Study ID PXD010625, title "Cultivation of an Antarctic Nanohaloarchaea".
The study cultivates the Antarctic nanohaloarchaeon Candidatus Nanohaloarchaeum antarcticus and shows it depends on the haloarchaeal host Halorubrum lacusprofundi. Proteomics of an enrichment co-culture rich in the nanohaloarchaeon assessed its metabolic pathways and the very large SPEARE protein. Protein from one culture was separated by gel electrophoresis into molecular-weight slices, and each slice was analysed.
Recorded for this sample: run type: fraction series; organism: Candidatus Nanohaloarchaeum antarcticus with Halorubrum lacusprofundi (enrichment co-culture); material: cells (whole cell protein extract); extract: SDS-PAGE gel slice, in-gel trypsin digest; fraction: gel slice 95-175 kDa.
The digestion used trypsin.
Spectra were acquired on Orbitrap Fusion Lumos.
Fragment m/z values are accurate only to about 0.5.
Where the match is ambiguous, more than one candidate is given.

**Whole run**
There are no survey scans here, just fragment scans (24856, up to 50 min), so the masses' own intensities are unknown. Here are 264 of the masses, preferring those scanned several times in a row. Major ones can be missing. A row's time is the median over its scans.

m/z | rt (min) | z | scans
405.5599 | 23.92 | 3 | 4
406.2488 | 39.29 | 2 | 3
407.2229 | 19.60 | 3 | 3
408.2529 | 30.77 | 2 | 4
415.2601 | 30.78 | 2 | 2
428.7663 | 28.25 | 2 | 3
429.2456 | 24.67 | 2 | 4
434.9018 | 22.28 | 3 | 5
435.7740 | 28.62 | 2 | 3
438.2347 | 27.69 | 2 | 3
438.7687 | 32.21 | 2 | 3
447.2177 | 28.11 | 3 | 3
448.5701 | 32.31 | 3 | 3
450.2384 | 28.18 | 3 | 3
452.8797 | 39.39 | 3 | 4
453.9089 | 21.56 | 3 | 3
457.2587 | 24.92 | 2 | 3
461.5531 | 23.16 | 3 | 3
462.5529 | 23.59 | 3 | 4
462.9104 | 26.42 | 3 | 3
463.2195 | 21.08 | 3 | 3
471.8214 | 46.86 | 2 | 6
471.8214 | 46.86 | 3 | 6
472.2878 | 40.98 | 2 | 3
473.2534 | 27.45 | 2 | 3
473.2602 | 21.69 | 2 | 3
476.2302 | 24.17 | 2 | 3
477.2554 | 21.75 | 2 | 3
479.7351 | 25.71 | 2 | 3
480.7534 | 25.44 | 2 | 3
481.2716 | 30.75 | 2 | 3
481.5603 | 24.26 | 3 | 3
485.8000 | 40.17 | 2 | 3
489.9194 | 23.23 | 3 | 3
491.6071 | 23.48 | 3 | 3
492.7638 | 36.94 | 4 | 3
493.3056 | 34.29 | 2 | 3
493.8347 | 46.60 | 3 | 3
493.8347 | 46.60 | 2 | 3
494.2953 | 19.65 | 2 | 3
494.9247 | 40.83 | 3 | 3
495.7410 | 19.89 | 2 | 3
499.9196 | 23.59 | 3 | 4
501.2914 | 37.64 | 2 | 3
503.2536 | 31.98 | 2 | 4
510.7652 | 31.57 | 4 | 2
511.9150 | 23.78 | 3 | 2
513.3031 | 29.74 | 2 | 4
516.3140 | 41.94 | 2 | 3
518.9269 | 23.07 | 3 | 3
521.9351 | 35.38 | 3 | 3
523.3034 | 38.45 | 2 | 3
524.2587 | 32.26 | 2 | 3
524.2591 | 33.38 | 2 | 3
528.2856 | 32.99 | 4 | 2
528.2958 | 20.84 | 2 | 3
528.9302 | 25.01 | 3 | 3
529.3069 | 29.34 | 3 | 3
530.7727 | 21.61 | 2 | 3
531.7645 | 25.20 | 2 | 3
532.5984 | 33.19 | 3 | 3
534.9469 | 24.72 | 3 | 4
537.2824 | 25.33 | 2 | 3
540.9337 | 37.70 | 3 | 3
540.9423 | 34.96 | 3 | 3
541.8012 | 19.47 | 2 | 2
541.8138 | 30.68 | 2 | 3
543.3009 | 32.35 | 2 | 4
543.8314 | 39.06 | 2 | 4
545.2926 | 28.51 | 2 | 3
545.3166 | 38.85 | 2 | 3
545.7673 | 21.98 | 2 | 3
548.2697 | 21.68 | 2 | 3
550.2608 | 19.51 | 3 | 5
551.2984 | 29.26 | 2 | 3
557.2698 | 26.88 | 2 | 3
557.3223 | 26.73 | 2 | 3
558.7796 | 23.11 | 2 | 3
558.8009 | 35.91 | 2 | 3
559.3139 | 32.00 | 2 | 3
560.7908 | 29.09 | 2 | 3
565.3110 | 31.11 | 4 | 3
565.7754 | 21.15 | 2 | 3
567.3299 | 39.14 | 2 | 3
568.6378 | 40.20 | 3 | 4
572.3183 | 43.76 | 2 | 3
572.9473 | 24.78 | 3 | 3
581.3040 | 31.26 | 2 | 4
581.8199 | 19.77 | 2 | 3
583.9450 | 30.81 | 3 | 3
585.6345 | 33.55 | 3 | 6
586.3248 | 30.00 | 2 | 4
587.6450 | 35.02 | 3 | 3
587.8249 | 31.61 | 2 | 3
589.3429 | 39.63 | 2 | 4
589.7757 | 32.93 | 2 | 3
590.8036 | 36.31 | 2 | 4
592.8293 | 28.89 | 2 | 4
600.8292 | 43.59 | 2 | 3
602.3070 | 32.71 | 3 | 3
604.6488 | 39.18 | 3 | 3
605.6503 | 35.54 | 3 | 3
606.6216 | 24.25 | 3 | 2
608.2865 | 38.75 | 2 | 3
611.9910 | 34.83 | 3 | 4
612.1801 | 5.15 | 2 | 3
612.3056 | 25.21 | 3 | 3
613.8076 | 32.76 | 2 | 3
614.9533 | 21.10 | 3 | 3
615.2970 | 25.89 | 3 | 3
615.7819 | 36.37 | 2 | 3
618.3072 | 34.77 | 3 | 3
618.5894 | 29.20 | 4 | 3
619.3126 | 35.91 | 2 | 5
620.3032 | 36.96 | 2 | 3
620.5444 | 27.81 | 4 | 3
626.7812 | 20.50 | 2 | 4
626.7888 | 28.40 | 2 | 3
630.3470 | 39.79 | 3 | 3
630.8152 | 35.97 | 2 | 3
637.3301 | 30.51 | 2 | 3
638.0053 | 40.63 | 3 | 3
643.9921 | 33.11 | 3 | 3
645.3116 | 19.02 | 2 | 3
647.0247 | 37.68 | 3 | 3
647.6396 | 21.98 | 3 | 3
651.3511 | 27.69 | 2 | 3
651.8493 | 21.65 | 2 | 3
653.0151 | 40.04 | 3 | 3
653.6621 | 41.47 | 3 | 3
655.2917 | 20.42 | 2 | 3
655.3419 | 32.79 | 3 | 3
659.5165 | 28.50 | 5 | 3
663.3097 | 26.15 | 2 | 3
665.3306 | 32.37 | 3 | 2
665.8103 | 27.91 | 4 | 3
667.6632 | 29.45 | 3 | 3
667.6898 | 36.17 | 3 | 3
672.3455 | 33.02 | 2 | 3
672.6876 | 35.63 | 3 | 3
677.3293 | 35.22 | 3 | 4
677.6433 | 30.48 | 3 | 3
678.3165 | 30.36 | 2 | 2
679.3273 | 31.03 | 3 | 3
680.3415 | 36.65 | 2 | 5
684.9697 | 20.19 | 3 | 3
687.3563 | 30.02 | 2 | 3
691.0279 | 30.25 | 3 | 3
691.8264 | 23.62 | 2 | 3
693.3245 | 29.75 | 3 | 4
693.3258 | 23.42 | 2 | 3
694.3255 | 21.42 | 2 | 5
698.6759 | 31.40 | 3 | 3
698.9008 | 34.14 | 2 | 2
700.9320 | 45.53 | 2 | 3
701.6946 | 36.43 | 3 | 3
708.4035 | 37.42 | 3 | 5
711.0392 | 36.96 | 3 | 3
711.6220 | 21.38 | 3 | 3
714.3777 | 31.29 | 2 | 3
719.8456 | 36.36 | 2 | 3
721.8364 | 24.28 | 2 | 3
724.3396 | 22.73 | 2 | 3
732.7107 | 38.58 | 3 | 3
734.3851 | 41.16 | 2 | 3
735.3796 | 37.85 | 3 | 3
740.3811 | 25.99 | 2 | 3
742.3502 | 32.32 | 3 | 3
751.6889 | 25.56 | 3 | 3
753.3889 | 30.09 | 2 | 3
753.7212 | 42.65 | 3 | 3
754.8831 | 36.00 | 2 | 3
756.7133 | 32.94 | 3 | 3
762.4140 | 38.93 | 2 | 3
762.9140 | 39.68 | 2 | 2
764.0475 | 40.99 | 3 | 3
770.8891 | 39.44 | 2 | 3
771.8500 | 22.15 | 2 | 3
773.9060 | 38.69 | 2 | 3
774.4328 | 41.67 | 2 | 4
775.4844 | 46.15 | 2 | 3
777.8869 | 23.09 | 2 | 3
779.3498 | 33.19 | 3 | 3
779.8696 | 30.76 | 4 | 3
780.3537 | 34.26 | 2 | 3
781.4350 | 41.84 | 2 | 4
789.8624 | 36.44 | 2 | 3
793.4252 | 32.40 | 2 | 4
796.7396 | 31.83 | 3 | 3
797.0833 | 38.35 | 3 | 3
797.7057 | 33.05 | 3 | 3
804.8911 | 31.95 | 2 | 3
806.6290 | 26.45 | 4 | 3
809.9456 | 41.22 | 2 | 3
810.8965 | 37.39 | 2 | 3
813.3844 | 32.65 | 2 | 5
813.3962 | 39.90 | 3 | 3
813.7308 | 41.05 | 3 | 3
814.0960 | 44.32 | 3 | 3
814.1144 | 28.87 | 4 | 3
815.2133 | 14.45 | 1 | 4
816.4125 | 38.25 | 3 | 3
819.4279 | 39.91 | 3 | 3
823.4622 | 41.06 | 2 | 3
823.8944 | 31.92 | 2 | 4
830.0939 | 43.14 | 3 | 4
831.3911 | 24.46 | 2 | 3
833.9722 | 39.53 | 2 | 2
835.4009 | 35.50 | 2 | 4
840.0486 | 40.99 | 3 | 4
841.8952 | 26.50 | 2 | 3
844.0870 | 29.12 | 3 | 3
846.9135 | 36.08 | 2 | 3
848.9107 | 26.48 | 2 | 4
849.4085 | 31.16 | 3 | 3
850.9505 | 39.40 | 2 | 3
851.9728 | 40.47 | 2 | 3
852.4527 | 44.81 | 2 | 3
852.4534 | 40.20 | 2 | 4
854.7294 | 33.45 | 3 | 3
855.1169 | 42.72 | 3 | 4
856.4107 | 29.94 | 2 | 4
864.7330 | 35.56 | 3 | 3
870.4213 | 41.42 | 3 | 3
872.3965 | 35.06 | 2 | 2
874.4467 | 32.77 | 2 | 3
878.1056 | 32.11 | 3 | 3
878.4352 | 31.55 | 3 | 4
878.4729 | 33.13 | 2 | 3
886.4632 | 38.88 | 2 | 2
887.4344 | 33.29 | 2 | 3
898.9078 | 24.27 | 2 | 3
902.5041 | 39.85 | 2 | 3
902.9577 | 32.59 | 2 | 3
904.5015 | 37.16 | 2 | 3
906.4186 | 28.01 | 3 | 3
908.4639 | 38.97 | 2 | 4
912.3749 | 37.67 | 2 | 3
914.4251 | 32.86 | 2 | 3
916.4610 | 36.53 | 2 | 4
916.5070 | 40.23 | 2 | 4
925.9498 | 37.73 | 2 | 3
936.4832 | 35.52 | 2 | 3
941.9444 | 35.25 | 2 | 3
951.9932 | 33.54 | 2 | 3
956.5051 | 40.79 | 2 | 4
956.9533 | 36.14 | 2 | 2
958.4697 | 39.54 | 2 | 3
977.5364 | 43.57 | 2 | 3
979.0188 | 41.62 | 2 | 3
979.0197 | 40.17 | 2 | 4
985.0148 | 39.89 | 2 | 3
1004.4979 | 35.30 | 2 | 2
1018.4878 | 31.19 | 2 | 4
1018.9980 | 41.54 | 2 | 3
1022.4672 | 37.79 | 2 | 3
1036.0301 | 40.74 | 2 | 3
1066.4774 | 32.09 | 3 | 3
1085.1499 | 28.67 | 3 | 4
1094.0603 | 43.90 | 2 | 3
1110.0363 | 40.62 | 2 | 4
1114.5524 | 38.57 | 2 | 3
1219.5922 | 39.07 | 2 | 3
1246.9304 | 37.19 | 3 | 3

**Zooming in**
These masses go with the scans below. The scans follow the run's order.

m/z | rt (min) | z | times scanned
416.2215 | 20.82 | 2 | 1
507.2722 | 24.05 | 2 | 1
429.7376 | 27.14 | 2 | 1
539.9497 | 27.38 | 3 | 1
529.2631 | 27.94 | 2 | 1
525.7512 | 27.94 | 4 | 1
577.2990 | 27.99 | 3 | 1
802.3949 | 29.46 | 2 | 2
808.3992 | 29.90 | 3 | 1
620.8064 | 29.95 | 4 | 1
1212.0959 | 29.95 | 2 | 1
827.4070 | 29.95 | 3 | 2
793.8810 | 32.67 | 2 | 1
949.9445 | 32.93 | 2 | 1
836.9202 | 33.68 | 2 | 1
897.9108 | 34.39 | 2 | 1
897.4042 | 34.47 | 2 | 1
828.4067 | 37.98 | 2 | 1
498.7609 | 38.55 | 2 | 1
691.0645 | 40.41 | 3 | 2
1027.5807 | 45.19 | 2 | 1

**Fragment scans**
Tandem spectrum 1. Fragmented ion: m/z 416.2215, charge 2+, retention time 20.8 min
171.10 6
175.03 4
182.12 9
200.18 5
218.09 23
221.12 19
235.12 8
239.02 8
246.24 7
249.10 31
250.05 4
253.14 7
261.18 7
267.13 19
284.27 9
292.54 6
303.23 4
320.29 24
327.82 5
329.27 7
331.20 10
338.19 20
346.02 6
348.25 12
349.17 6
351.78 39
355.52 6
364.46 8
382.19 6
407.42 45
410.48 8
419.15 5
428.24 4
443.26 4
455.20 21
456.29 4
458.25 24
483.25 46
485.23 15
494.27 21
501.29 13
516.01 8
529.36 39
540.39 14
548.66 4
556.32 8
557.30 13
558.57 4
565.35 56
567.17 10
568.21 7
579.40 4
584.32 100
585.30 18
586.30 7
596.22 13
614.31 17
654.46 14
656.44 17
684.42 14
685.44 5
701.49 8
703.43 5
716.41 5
Assignments: y2 at 218.09; y3 at 331.20; y4 at 494.27; y5 at 565.35; y6^2 at 351.78; b2 at 267.13; b3 at 338.19; b4 at 501.29; b5 at 614.31; y2-18 at 200.18; y6-18 at 684.42; b2-18 at 249.10; b4-18 at 483.25; b5-18 at 596.22; precursor-18^2 at 407.42
Candidate sequences:
  EHAYLAK (0.99)

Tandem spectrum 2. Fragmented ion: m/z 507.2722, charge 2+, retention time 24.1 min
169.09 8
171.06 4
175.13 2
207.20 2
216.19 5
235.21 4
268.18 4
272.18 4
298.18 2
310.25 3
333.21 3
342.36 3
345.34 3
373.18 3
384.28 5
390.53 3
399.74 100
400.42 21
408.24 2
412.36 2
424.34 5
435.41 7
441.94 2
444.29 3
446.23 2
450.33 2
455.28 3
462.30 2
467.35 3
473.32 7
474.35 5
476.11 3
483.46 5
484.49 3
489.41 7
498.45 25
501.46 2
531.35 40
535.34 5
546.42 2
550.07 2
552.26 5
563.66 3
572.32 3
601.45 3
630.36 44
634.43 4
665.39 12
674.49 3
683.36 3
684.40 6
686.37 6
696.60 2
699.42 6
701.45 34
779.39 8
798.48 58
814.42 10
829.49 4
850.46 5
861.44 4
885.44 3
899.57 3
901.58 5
Assignments: y1 at 175.13; y3 at 345.34; y4 at 474.35; y5 at 531.35; y6 at 630.36; y7 at 701.45; y8 at 798.48; y8^2 at 399.74; b3 at 216.19; b5 at 384.28; b6 at 483.46; y7-17 at 684.40; precursor-18^2 at 498.45
Candidate sequences:
  SGAPAVGEAVR (0.99)

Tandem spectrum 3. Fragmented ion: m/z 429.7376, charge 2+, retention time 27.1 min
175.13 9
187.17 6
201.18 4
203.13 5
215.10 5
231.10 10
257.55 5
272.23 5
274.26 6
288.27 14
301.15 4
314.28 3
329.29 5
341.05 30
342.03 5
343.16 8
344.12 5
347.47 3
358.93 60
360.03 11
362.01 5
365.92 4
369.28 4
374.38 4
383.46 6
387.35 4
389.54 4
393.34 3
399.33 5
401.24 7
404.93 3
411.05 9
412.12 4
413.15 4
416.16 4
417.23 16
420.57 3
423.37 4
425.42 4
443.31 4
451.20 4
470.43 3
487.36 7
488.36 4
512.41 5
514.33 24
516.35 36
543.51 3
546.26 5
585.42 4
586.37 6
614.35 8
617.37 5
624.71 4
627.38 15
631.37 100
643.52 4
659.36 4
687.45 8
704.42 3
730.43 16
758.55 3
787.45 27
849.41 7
Assignments: y1 at 175.13; y2 at 288.27; y3 at 417.23; y4 at 516.35; y5 at 631.37; y6 at 730.43; y7 at 787.45; b4 at 343.16; y3-18 at 399.33; y5-17 at 614.35
Candidate sequences:
  AGVDVEIR (0.98)

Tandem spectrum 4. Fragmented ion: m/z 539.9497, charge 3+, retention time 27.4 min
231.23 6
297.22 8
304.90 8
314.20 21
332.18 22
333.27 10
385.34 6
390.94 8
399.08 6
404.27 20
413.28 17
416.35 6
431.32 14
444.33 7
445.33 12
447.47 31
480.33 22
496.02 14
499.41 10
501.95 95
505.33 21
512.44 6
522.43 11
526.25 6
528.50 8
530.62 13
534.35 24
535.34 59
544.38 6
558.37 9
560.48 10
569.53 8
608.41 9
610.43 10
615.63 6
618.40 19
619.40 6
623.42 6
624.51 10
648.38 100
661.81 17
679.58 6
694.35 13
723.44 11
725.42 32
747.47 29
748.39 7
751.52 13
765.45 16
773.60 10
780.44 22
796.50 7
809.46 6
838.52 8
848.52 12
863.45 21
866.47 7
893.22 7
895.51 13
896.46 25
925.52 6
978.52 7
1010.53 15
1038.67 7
Assignments: y3 at 333.27; y4 at 480.33; y5 at 608.41; y5^2 at 304.90; y6 at 723.44; y7 at 780.44; y7^2 at 390.94; y8^2 at 447.47; y10^2 at 560.48; y13^3 at 501.95; b4 at 499.41; b6 at 725.42; b7 at 838.52; b8 at 895.51; b9 at 1010.53
Candidate sequences:
  DQRVPELGDKFASR (0.99)

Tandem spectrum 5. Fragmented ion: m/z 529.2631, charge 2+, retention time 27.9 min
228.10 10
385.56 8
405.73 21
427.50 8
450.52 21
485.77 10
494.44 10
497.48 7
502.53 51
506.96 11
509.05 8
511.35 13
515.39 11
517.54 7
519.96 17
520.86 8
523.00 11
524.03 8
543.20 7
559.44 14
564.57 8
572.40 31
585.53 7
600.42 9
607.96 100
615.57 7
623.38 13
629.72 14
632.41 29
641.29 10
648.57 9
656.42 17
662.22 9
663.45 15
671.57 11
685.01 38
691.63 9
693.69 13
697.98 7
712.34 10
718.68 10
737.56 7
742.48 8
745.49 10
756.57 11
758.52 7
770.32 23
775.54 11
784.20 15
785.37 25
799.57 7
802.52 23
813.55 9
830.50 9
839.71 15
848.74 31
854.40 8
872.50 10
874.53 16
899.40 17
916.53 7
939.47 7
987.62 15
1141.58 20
Assignments: none
Candidate sequences: not identified

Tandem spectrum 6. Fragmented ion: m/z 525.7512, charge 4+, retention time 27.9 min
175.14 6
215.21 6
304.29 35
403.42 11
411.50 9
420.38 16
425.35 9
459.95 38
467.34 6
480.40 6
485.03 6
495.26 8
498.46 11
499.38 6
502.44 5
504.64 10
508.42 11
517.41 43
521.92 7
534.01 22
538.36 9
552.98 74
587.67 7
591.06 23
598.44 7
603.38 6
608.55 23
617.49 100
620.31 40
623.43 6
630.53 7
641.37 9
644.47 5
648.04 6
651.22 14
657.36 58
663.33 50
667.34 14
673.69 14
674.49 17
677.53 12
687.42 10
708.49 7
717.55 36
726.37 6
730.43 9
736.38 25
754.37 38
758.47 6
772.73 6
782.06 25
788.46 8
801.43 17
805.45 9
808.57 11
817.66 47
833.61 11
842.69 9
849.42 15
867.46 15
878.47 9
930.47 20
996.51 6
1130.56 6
Assignments: y1 at 175.14; y2 at 304.29; y6 at 805.45; y6^2 at 403.42; y7^2 at 459.95; y8^2 at 517.41; y9^2 at 552.98; y10^2 at 617.49; y11^2 at 673.69; y12^2 at 717.55; y13^2 at 782.06; y14^2 at 817.66; y16^3 at 620.31; y17^3 at 663.33; b4 at 467.34; b5 at 538.36; b6 at 667.34; b7 at 754.37; b8 at 867.46; b9 at 996.51; y5-17 at 687.42; y6-17 at 788.46; y10-18^2 at 608.55; y12-18^2 at 708.49; y14-18^2 at 808.57; b7-18 at 736.38; b8-18 at 849.42; a2 at 215.21; a7 at 726.37
Candidate sequences:
  LESHAESLEADLTERDER (0.99)

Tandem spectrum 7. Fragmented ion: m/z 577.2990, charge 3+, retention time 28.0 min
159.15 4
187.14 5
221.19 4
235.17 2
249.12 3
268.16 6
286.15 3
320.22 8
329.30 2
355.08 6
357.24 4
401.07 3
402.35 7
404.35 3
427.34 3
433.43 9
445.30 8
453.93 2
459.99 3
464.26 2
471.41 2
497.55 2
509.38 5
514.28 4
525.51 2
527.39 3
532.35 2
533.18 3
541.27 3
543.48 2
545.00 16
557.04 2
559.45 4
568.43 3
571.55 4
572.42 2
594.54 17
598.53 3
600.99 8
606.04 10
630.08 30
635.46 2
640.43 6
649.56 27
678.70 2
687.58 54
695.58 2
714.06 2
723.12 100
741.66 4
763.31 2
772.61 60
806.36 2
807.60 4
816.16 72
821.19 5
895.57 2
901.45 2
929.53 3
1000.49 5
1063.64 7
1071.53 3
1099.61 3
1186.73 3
Assignments: y5 at 445.30; y8^2 at 402.35; y9^2 at 459.99; y11^2 at 545.00; y12^2 at 594.54; y13^2 at 630.08; y14^2 at 687.58; y15^2 at 723.12; y16^2 at 772.61; y17^2 at 816.16; b2 at 187.14; b3 at 286.15; b4 at 357.24; y5-18 at 427.34; b3-18 at 268.16; a2 at 159.15
Candidate sequences:
  VSVADAVAVDRSDGGVGR (0.98)

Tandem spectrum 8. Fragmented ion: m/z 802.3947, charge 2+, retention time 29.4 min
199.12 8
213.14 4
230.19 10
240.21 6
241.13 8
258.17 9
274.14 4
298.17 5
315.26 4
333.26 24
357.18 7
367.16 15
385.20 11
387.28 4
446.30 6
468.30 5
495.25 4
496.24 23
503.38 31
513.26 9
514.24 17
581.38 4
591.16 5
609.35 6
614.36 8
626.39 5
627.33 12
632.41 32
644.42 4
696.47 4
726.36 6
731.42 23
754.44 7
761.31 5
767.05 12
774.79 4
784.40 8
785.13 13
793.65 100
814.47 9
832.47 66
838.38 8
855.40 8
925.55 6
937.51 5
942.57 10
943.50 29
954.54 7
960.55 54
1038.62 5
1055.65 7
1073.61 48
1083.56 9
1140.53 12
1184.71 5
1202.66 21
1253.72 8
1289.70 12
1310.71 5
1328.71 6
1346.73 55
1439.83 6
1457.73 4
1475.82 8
Assignments: y3 at 333.26; y4 at 446.30; y5 at 503.38; y6 at 632.41; y7 at 731.42; y8 at 832.47; y9 at 960.55; y10 at 1073.61; y11 at 1202.66; y12 at 1289.70; y13 at 1346.73; y14 at 1475.82; b2 at 258.17; b6 at 644.42; y6-18 at 614.36; y8-18 at 814.47; y9-18 at 942.57; y9-17 at 943.50; y10-18 at 1055.65; y11-18 at 1184.71; b2-18 at 240.21; b2-17 at 241.13; b3-17 at 298.17; b4-17 at 385.20; b5-18 at 513.26; b5-17 at 514.24; b6-18 at 626.39; b6-17 at 627.33; b7-18 at 754.44; b8-18 at 855.40; b9-18 at 954.54; b10-18 at 1083.56; b11-18 at 1140.53; b12-18 at 1253.72; b13-18 at 1310.71; b14-18 at 1439.83; a2 at 230.19; precursor-18^2 at 793.65
Candidate sequences:
  QEGSELQTVEGIGEK (0.99)

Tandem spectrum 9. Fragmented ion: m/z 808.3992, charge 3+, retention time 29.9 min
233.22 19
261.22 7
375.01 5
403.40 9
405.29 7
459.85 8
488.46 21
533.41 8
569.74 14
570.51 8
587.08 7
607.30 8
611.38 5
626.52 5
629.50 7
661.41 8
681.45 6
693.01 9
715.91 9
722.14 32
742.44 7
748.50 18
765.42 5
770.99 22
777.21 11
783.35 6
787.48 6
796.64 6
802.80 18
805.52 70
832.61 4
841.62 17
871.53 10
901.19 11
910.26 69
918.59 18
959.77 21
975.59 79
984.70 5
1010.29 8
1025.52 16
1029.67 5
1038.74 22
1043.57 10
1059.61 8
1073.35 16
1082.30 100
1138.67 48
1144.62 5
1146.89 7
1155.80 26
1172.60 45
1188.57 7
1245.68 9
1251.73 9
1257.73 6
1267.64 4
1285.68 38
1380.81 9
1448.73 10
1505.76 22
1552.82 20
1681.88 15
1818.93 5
Assignments: y4 at 533.41; y5 at 661.41; y6 at 748.50; y6^2 at 375.01; y7 at 805.52; y7^2 at 403.40; y8 at 918.59; y8^2 at 459.85; y9 at 975.59; y10 at 1138.67; y10^2 at 569.74; y11 at 1251.73; y11^2 at 626.52; y12 at 1380.81; y14 at 1552.82; y14^2 at 777.21; y15 at 1681.88; y15^2 at 841.62; y16 at 1818.93; y16^2 at 910.26; y16^3 at 607.30; y17^2 at 959.77; y19^2 at 1038.74; y19^3 at 693.01; y20^2 at 1082.30; y20^3 at 722.14; y21^2 at 1155.80; y21^3 at 770.99; b2 at 261.22; b7 at 742.44; b8 at 871.53; b10 at 1043.57; b11 at 1172.60; b11^2 at 587.08; b12 at 1285.68; b13 at 1448.73; b14 at 1505.76; y7-18 at 787.48; y15-18^2 at 832.61; y16-18^2 at 901.19; y19-18^2 at 1029.67; b10-18 at 1025.52; b12-18 at 1267.64; a2 at 233.22; a11 at 1144.62; a12 at 1257.73; y9^2 or b5-18 at 488.46; b13-18^2 or y20-18^3 at 715.91; y18^2 or b19^2 at 1010.29; precursor-18^3 at 802.80
Candidate sequences:
  LFSGTVHEGDELYGIGSQKTER (0.99)

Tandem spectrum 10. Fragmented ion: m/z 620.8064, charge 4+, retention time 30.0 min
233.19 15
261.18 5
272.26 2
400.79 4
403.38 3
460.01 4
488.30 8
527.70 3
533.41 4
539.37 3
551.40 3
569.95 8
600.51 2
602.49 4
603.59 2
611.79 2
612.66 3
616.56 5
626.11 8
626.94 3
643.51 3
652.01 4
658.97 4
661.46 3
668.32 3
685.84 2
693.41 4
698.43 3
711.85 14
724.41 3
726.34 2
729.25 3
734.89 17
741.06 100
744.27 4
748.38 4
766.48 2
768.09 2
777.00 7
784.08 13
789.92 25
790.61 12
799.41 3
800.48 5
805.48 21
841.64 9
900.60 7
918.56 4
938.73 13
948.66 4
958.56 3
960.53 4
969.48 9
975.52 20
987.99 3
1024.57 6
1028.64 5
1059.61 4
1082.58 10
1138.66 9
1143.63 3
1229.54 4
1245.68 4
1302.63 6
Relative to scan 9, the neutral mass is about 57.02 Da heavier. Shared peaks include scan 9's y5, y7, y8, y9, y10, y10^2, y14^2 and y15^2. Shifted by that mass, divided by the ion's charge: scan 9's b7 to 799.41, b11 to 1229.54, y16^2 to 938.73, y17^2 to 987.99, y19^3 to 711.85.
Assignments: y4 at 533.41; y5 at 661.46; y7 at 805.48; y8 at 918.56; y9 at 975.52; y10 at 1138.66; y10^2 at 569.95; y14^2 at 777.00; y15^2 at 841.64; y16^2 at 938.73; y17^2 at 987.99; y19^3 at 711.85; y20^3 at 741.06; y21^3 at 789.92; b2 at 261.18; b7 at 799.41; b11 at 1229.54; y9-17 at 958.56; y20-18^3 at 734.89; b10-18 at 1082.58; a2 at 233.19; y16^3 or y11^2 at 626.11; y21-18^3 or y21-17^3 at 784.08
Candidate sequences:
  LFSGTVH(cam)EGDELYGIGSQKTER (0.75)

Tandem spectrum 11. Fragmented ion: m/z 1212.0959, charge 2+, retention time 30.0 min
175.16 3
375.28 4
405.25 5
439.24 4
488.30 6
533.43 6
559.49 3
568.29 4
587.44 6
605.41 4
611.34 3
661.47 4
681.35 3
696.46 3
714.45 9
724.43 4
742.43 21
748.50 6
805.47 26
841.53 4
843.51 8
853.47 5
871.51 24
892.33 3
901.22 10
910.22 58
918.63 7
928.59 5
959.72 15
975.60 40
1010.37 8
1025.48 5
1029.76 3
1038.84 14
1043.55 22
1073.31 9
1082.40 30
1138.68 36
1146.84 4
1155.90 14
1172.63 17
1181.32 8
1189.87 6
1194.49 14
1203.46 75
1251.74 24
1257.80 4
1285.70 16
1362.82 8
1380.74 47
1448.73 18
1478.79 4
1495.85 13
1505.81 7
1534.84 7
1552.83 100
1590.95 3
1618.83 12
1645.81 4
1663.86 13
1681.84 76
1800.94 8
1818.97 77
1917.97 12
The same neutral mass as scan 9, at another charge and at about the same time. Recurring here: that scan's y15, y15^2, y16, y16^2, y17^2, y19^2, y20^2 and y21^2.
Assignments: y1 at 175.16; y4 at 533.43; y5 at 661.47; y6 at 748.50; y7 at 805.47; y8 at 918.63; y9 at 975.60; y10 at 1138.68; y11 at 1251.74; y12 at 1380.74; y13 at 1495.85; y14 at 1552.83; y15 at 1681.84; y15^2 at 841.53; y16 at 1818.97; y16^2 at 910.22; y17 at 1917.97; y17^2 at 959.72; y19^2 at 1038.84; y20^2 at 1082.40; y21^2 at 1155.90; b6 at 605.41; b7 at 742.43; b8 at 871.51; b9 at 928.59; b10 at 1043.55; b11 at 1172.63; b12 at 1285.70; b13 at 1448.73; b14 at 1505.81; b15 at 1618.83; y12-18 at 1362.82; y13-17 at 1478.79; y14-18 at 1534.84; y15-18 at 1663.86; y16-18 at 1800.94; y16-18^2 at 901.22; y20-18^2 at 1073.31; b5-18 at 488.30; b6-18 at 587.44; b7-18 at 724.43; b8-18 at 853.47; b10-18 at 1025.48; a7 at 714.45; a8 at 843.51; precursor-18^2 at 1203.46
Candidate sequences:
  LFSGTVHEGDELYGIGSQKTER (0.99)

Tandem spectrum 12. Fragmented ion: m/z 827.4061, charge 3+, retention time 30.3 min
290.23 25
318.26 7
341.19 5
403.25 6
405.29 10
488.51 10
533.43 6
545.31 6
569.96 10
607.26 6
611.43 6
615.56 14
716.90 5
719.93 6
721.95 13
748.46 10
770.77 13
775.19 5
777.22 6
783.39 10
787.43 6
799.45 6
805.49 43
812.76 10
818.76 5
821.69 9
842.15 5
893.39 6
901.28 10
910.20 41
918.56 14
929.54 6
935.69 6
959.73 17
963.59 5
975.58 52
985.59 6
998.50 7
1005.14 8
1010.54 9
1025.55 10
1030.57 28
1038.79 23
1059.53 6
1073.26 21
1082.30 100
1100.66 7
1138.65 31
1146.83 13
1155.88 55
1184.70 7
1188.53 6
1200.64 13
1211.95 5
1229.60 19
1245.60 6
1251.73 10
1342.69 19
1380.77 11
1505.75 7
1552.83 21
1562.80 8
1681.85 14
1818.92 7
Relative to scan 11, this peptide measures about 57.02 Da heavier. Recurring here: that scan's y12, y14, y15, y16, y16^2, y17^2, y20^2 and y21^2. Shifted by that mass: scan 11's b7 to 799.45, b9 to 985.59, b10 to 1100.66, b11 to 1229.60, b12 to 1342.69.
Assignments: y4 at 533.43; y6 at 748.46; y7 at 805.49; y7^2 at 403.25; y8 at 918.56; y9 at 975.58; y9^2 at 488.51; y10 at 1138.65; y10^2 at 569.96; y11 at 1251.73; y12 at 1380.77; y14 at 1552.83; y14^2 at 777.22; y15 at 1681.85; y16 at 1818.92; y16^2 at 910.20; y17^2 at 959.73; y20^2 at 1082.30; y20^3 at 721.95; y21^2 at 1155.88; y21^3 at 770.77; b2 at 318.26; b7 at 799.45; b9 at 985.59; b10 at 1100.66; b11 at 1229.60; b11^2 at 615.56; b12 at 1342.69; b13 at 1505.75; b14 at 1562.80; y7-18 at 787.43; y20-18^2 at 1073.26; y21-18^2 at 1146.83; b5-18 at 545.31; a2 at 290.23; y3 or b3 at 405.29; y19^2 or b19^2 at 1038.79; precursor-18^3 at 821.69
Candidate sequences:
  (cam)-LFSGTVHEGDELYGIGSQKTER (0.85)

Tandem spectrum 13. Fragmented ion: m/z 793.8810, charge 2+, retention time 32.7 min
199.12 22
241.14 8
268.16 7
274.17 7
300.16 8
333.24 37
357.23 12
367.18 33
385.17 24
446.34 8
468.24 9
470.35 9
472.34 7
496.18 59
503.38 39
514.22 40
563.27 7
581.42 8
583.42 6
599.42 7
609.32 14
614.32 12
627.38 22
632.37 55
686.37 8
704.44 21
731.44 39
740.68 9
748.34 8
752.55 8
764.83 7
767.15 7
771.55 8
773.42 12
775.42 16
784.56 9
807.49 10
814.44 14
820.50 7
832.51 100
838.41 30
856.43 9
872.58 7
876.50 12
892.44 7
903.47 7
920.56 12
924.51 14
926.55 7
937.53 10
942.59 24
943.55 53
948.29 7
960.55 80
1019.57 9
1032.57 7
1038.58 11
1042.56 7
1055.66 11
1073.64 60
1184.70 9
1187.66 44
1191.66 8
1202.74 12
Relative to scan 8, this peptide measures about 17.03 Da lighter. Shared peaks include that scan's y4, y5, y6, y7, y8, y9, y10 and y11. Shifted by that mass: that scan's b2 to 241.14, b6 to 627.38.
Assignments: y3 at 333.24; y4 at 446.34; y5 at 503.38; y6 at 632.37; y7 at 731.44; y8 at 832.51; y9 at 960.55; y10 at 1073.64; y11 at 1202.74; b2 at 241.14; b4 at 385.17; b5 at 514.22; b6 at 627.38; b8 at 856.43; y6-18 at 614.32; y8-18 at 814.44; y9-18 at 942.59; y9-17 at 943.55; y10-18 at 1055.66; y11-18 at 1184.70; b4-18 at 367.18; b5-18 at 496.18; b6-18 at 609.32; b8-18 at 838.41; b9-18 at 937.53; a4 at 357.23; a6 at 599.42
Candidate sequences:
  (pyro)-QEGSELQTVEGIGEK (0.99)

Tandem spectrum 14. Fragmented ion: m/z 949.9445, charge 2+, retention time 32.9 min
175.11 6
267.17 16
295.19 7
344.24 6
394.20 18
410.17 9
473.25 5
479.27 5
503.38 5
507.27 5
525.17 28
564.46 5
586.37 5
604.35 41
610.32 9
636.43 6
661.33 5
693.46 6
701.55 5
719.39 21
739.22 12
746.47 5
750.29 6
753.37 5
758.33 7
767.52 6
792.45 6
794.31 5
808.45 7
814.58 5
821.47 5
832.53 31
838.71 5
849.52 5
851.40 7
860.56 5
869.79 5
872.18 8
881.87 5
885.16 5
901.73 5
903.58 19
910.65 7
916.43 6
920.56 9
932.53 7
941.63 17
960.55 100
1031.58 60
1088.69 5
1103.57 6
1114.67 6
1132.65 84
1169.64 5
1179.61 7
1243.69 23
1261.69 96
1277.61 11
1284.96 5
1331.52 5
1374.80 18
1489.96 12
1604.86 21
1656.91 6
Assignments: y1 at 175.11; y5 at 503.38; y6 at 604.35; y7 at 719.39; y8 at 832.53; y9 at 903.58; y10 at 960.55; y11 at 1031.58; y12 at 1132.65; y13 at 1261.69; y14 at 1374.80; y15 at 1489.96; y16 at 1604.86; b2 at 295.19; b3 at 410.17; b4 at 525.17; y6-18 at 586.37; y7-18 at 701.55; y8-18 at 814.58; y12-18 at 1114.67; y13-18 at 1243.69; b4-18 at 507.27; b6-17 at 750.29; b7-17 at 851.40; b12-18 at 1277.61; a2 at 267.17; a5 at 610.32; a6 at 739.22
Candidate sequences:
  MYDDIETAGALDTGTGLR (0.99)

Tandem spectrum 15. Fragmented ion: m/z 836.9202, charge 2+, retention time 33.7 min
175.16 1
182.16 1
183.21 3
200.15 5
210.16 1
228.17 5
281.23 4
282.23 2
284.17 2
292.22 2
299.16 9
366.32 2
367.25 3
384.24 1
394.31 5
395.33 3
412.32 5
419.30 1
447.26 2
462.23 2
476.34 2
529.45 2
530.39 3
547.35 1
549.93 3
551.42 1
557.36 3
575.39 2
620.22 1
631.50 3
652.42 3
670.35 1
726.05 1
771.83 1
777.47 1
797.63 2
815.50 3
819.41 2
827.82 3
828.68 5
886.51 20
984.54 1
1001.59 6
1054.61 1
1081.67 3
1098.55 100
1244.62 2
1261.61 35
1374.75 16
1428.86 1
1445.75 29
Assignments: y1 at 175.16; y5 at 652.42; y6 at 815.50; y7 at 886.51; y8 at 1001.59; y9 at 1098.55; y9^2 at 549.93; y10 at 1261.61; y10^2 at 631.50; y11 at 1374.75; y12 at 1445.75; b2 at 228.17; b3 at 299.16; b4 at 412.32; b5 at 575.39; y9-17 at 1081.67; y10-17 at 1244.62; b2-18 at 210.16; b3-18 at 281.23; b4-18 at 394.31; b5-18 at 557.36; a2 at 200.15; precursor-18^2 at 827.82
Candidate sequences:
  QVALYPDAYTNYVR (0.80)
  QVAIYPDAYTNYVR (0.20)

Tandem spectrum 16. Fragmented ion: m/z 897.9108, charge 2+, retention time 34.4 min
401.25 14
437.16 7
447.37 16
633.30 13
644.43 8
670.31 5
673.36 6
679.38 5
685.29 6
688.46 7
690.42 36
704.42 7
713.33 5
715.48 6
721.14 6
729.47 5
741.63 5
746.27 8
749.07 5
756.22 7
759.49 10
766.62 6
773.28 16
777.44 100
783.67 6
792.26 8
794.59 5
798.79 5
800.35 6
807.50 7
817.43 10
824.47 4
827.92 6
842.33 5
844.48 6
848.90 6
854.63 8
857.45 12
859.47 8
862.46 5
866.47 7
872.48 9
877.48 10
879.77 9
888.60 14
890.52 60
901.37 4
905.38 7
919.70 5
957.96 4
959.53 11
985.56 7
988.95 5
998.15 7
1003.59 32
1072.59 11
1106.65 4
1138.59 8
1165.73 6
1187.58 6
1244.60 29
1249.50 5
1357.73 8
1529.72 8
Assignments: y3 at 401.25; y5 at 644.43; y6 at 773.28; y7 at 959.53; y8 at 1072.59; y9 at 1187.58; y10 at 1244.60; y11 at 1357.73; y11^2 at 679.38; y13 at 1529.72; b4 at 437.16; b7-18 at 704.42; b8-18 at 817.43; b9-18 at 1003.59; precursor-18^2 at 888.60
Candidate sequences:
  YTGDIGDLWEQDPER picked at isotope +1 (0.90)

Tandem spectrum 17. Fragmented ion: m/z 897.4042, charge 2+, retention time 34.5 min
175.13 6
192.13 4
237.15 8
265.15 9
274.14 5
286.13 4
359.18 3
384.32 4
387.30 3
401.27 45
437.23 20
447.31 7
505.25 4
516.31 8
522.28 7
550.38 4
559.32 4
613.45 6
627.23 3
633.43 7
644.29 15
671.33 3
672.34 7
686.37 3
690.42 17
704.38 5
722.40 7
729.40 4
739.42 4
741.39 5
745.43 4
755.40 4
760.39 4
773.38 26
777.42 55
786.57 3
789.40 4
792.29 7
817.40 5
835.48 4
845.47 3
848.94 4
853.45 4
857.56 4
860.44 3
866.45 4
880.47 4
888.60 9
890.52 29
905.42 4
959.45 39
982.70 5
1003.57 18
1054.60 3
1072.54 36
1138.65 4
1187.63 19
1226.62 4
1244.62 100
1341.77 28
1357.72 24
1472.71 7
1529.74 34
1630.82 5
Assignments: y1 at 175.13; y3 at 401.27; y4 at 516.31; y5 at 644.29; y6 at 773.38; y7 at 959.45; y8 at 1072.54; y9 at 1187.63; y10 at 1244.62; y11 at 1357.72; y13 at 1529.74; y14 at 1630.82; b2 at 265.15; b4 at 437.23; b5 at 550.38; b7 at 722.40; b8 at 835.48; y2-18 at 286.13; y3-17 at 384.32; y5-17 at 627.23; y6-18 at 755.40; y8-18 at 1054.60; y10-18 at 1226.62; b7-18 at 704.38; b8-18 at 817.40; b9-18 at 1003.57; a2 at 237.15; a5 at 522.28; precursor-18^2 at 888.60
Candidate sequences:
  YTGDIGDLWEQDPER (0.99)

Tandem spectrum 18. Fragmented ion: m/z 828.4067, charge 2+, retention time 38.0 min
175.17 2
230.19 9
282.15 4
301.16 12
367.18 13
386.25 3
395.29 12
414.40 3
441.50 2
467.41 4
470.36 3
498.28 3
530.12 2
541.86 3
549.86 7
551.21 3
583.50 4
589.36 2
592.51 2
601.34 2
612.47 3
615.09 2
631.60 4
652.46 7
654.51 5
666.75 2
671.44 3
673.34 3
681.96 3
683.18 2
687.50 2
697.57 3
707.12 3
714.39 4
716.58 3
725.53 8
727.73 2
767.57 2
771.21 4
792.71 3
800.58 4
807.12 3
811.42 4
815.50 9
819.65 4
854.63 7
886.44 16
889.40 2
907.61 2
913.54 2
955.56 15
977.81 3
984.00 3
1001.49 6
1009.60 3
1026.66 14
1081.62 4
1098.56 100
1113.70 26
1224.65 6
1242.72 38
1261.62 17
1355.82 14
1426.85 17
Assignments: y1 at 175.17; y4 at 551.21; y5 at 652.46; y6 at 815.50; y7 at 886.44; y8 at 1001.49; y9 at 1098.56; y9^2 at 549.86; y10 at 1261.62; b3 at 282.15; b4 at 395.29; y9-17 at 1081.62; a4 at 367.18
Candidate sequences:
  (pyro)-QVALYPDAYTNYVR (0.80)
  (pyro)-QVAIYPDAYTNYVR (0.20)

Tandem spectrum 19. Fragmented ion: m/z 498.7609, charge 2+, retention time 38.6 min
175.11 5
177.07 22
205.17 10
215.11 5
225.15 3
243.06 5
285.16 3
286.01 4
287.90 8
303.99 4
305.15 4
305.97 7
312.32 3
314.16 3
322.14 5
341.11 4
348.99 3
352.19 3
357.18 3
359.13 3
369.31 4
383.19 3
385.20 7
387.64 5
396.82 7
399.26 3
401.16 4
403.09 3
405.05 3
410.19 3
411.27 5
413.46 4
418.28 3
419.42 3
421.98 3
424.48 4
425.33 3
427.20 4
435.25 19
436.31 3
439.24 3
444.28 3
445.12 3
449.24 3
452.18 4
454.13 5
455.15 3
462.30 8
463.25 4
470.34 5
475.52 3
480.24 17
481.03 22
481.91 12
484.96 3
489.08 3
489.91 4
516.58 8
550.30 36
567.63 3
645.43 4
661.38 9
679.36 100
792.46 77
Assignments: y1 at 175.11; y2 at 322.14; y3 at 435.25; y4 at 550.30; y5 at 679.36; y6 at 792.46; b2 at 205.17; y2-17 at 305.15; y3-17 at 418.28; y5-18 at 661.38; a2 at 177.07; y3 isotope at 436.31
Candidate sequences:
  GFIEDIFR (0.99)

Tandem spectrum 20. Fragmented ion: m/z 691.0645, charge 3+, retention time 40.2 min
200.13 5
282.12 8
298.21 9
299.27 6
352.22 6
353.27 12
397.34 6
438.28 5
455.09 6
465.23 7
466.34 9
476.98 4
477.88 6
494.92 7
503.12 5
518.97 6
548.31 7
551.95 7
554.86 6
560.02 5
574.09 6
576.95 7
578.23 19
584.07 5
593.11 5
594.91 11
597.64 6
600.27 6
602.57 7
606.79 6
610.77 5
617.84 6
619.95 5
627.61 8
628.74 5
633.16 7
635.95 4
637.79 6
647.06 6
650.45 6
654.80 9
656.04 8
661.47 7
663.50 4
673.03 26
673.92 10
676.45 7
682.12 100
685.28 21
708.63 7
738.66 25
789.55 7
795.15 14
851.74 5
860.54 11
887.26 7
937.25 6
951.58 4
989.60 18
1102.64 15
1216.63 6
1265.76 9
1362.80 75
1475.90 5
Assignments: y5 at 548.31; y6 at 676.45; y8 at 860.54; y9 at 989.60; y10 at 1102.64; y10^2 at 551.95; y11 at 1265.76; y12 at 1362.80; y12^2 at 682.12; y13 at 1475.90; y13^2 at 738.66; y14^2 at 795.15; y15^2 at 851.74; y16^2 at 887.26; b2 at 200.13; y12-18^2 at 673.03; b3-17 at 282.12; b4-18 at 352.22; b4-17 at 353.27; b5-17 at 466.34; precursor-18^3 at 685.28
Candidate sequences:
  QAVAILIPYIEALKSEGQK (0.99)

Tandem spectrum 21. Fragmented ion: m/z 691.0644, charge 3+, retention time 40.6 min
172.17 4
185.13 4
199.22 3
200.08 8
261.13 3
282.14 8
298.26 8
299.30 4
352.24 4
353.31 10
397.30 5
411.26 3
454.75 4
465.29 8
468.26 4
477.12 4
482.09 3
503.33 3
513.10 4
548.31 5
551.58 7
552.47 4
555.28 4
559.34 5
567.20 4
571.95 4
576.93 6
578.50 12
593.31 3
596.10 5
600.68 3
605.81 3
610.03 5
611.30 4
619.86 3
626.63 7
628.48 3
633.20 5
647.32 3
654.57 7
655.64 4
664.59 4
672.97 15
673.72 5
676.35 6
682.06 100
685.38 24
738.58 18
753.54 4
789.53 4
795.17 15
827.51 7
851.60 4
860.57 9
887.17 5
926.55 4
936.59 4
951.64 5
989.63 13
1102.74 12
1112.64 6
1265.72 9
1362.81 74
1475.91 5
Same precursor as scan 20 and at about the same time. Recurring here: that scan's y11, y12, y12^2, y13, y13^2, y14^2, y15^2 and y16^2.
Assignments: y5 at 548.31; y6 at 676.35; y8 at 860.57; y9 at 989.63; y10 at 1102.74; y11 at 1265.72; y12 at 1362.81; y12^2 at 682.06; y13 at 1475.91; y13^2 at 738.58; y14^2 at 795.17; y15^2 at 851.60; y16^2 at 887.17; y17^2 at 936.59; b2 at 200.08; y12-18^2 at 672.97; b4-18 at 352.24; b4-17 at 353.31; b5-18 at 465.29; b6-18 at 578.50; b9-18 at 951.64; b14-18^2 at 753.54; a2 at 172.17; precursor-18^3 at 685.38
Candidate sequences:
  QAVAILIPYIEALKSEGQK (0.99)

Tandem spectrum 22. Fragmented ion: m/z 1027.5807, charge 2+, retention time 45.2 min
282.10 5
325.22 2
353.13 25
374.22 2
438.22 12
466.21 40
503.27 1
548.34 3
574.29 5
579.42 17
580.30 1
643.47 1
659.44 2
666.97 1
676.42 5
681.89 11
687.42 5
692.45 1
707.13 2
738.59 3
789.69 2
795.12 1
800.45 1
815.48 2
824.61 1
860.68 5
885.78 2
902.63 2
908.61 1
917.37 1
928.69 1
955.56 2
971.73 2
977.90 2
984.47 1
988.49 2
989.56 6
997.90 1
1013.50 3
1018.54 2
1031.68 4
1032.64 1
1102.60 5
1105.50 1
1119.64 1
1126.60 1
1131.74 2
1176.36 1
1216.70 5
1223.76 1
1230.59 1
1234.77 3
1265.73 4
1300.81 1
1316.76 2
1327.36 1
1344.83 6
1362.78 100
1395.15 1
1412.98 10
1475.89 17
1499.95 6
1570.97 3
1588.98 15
Relative to scan 21, this peptide measures about 17.02 Da lighter. Shared peaks include that scan's y6, y8, y9, y10, y12, y12^2, y13 and y13^2.
Assignments: y5 at 548.34; y6 at 676.42; y8 at 860.68; y9 at 989.56; y10 at 1102.60; y12 at 1362.78; y12^2 at 681.89; y13 at 1475.89; y13^2 at 738.59; y14 at 1588.98; b3 at 282.10; b4 at 353.13; b5 at 466.21; b6 at 579.42; y12-18 at 1344.83; y14-18 at 1570.97; a4 at 325.22; a5 at 438.22; b6 isotope at 580.30
Candidate sequences:
  (pyro)-QAVAILIPYIEALKSEGQK (0.99)

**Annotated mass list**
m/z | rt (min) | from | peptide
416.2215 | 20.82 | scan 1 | EHAYLAK
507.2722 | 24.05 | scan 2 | SGAPAVGEAVR
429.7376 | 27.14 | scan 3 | AGVDVEIR
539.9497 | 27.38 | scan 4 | DQRVPELGDKFASR
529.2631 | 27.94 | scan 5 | no label
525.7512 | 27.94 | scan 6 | LESHAESLEADLTERDER
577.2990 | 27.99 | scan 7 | VSVADAVAVDRSDGGVGR
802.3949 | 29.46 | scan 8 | QEGSELQTVEGIGEK
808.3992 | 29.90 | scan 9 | LFSGTVHEGDELYGIGSQKTER
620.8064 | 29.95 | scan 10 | LFSGTVH(cam)EGDELYGIGSQKTER (uncertain)
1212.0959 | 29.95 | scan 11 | LFSGTVHEGDELYGIGSQKTER
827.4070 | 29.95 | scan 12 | (cam)-LFSGTVHEGDELYGIGSQKTER
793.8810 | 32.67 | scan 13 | (pyro)-QEGSELQTVEGIGEK
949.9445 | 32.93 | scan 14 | MYDDIETAGALDTGTGLR
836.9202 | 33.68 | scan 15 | QVALYPDAYTNYVR (I or L uncertain)
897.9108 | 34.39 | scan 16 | YTGDIGDLWEQDPER picked at isotope +1
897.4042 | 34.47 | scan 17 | YTGDIGDLWEQDPER
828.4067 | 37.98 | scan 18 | (pyro)-QVALYPDAYTNYVR (I or L uncertain)
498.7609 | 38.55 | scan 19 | GFIEDIFR
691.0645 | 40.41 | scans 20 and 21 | QAVAILIPYIEALKSEGQK
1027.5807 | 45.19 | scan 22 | (pyro)-QAVAILIPYIEALKSEGQK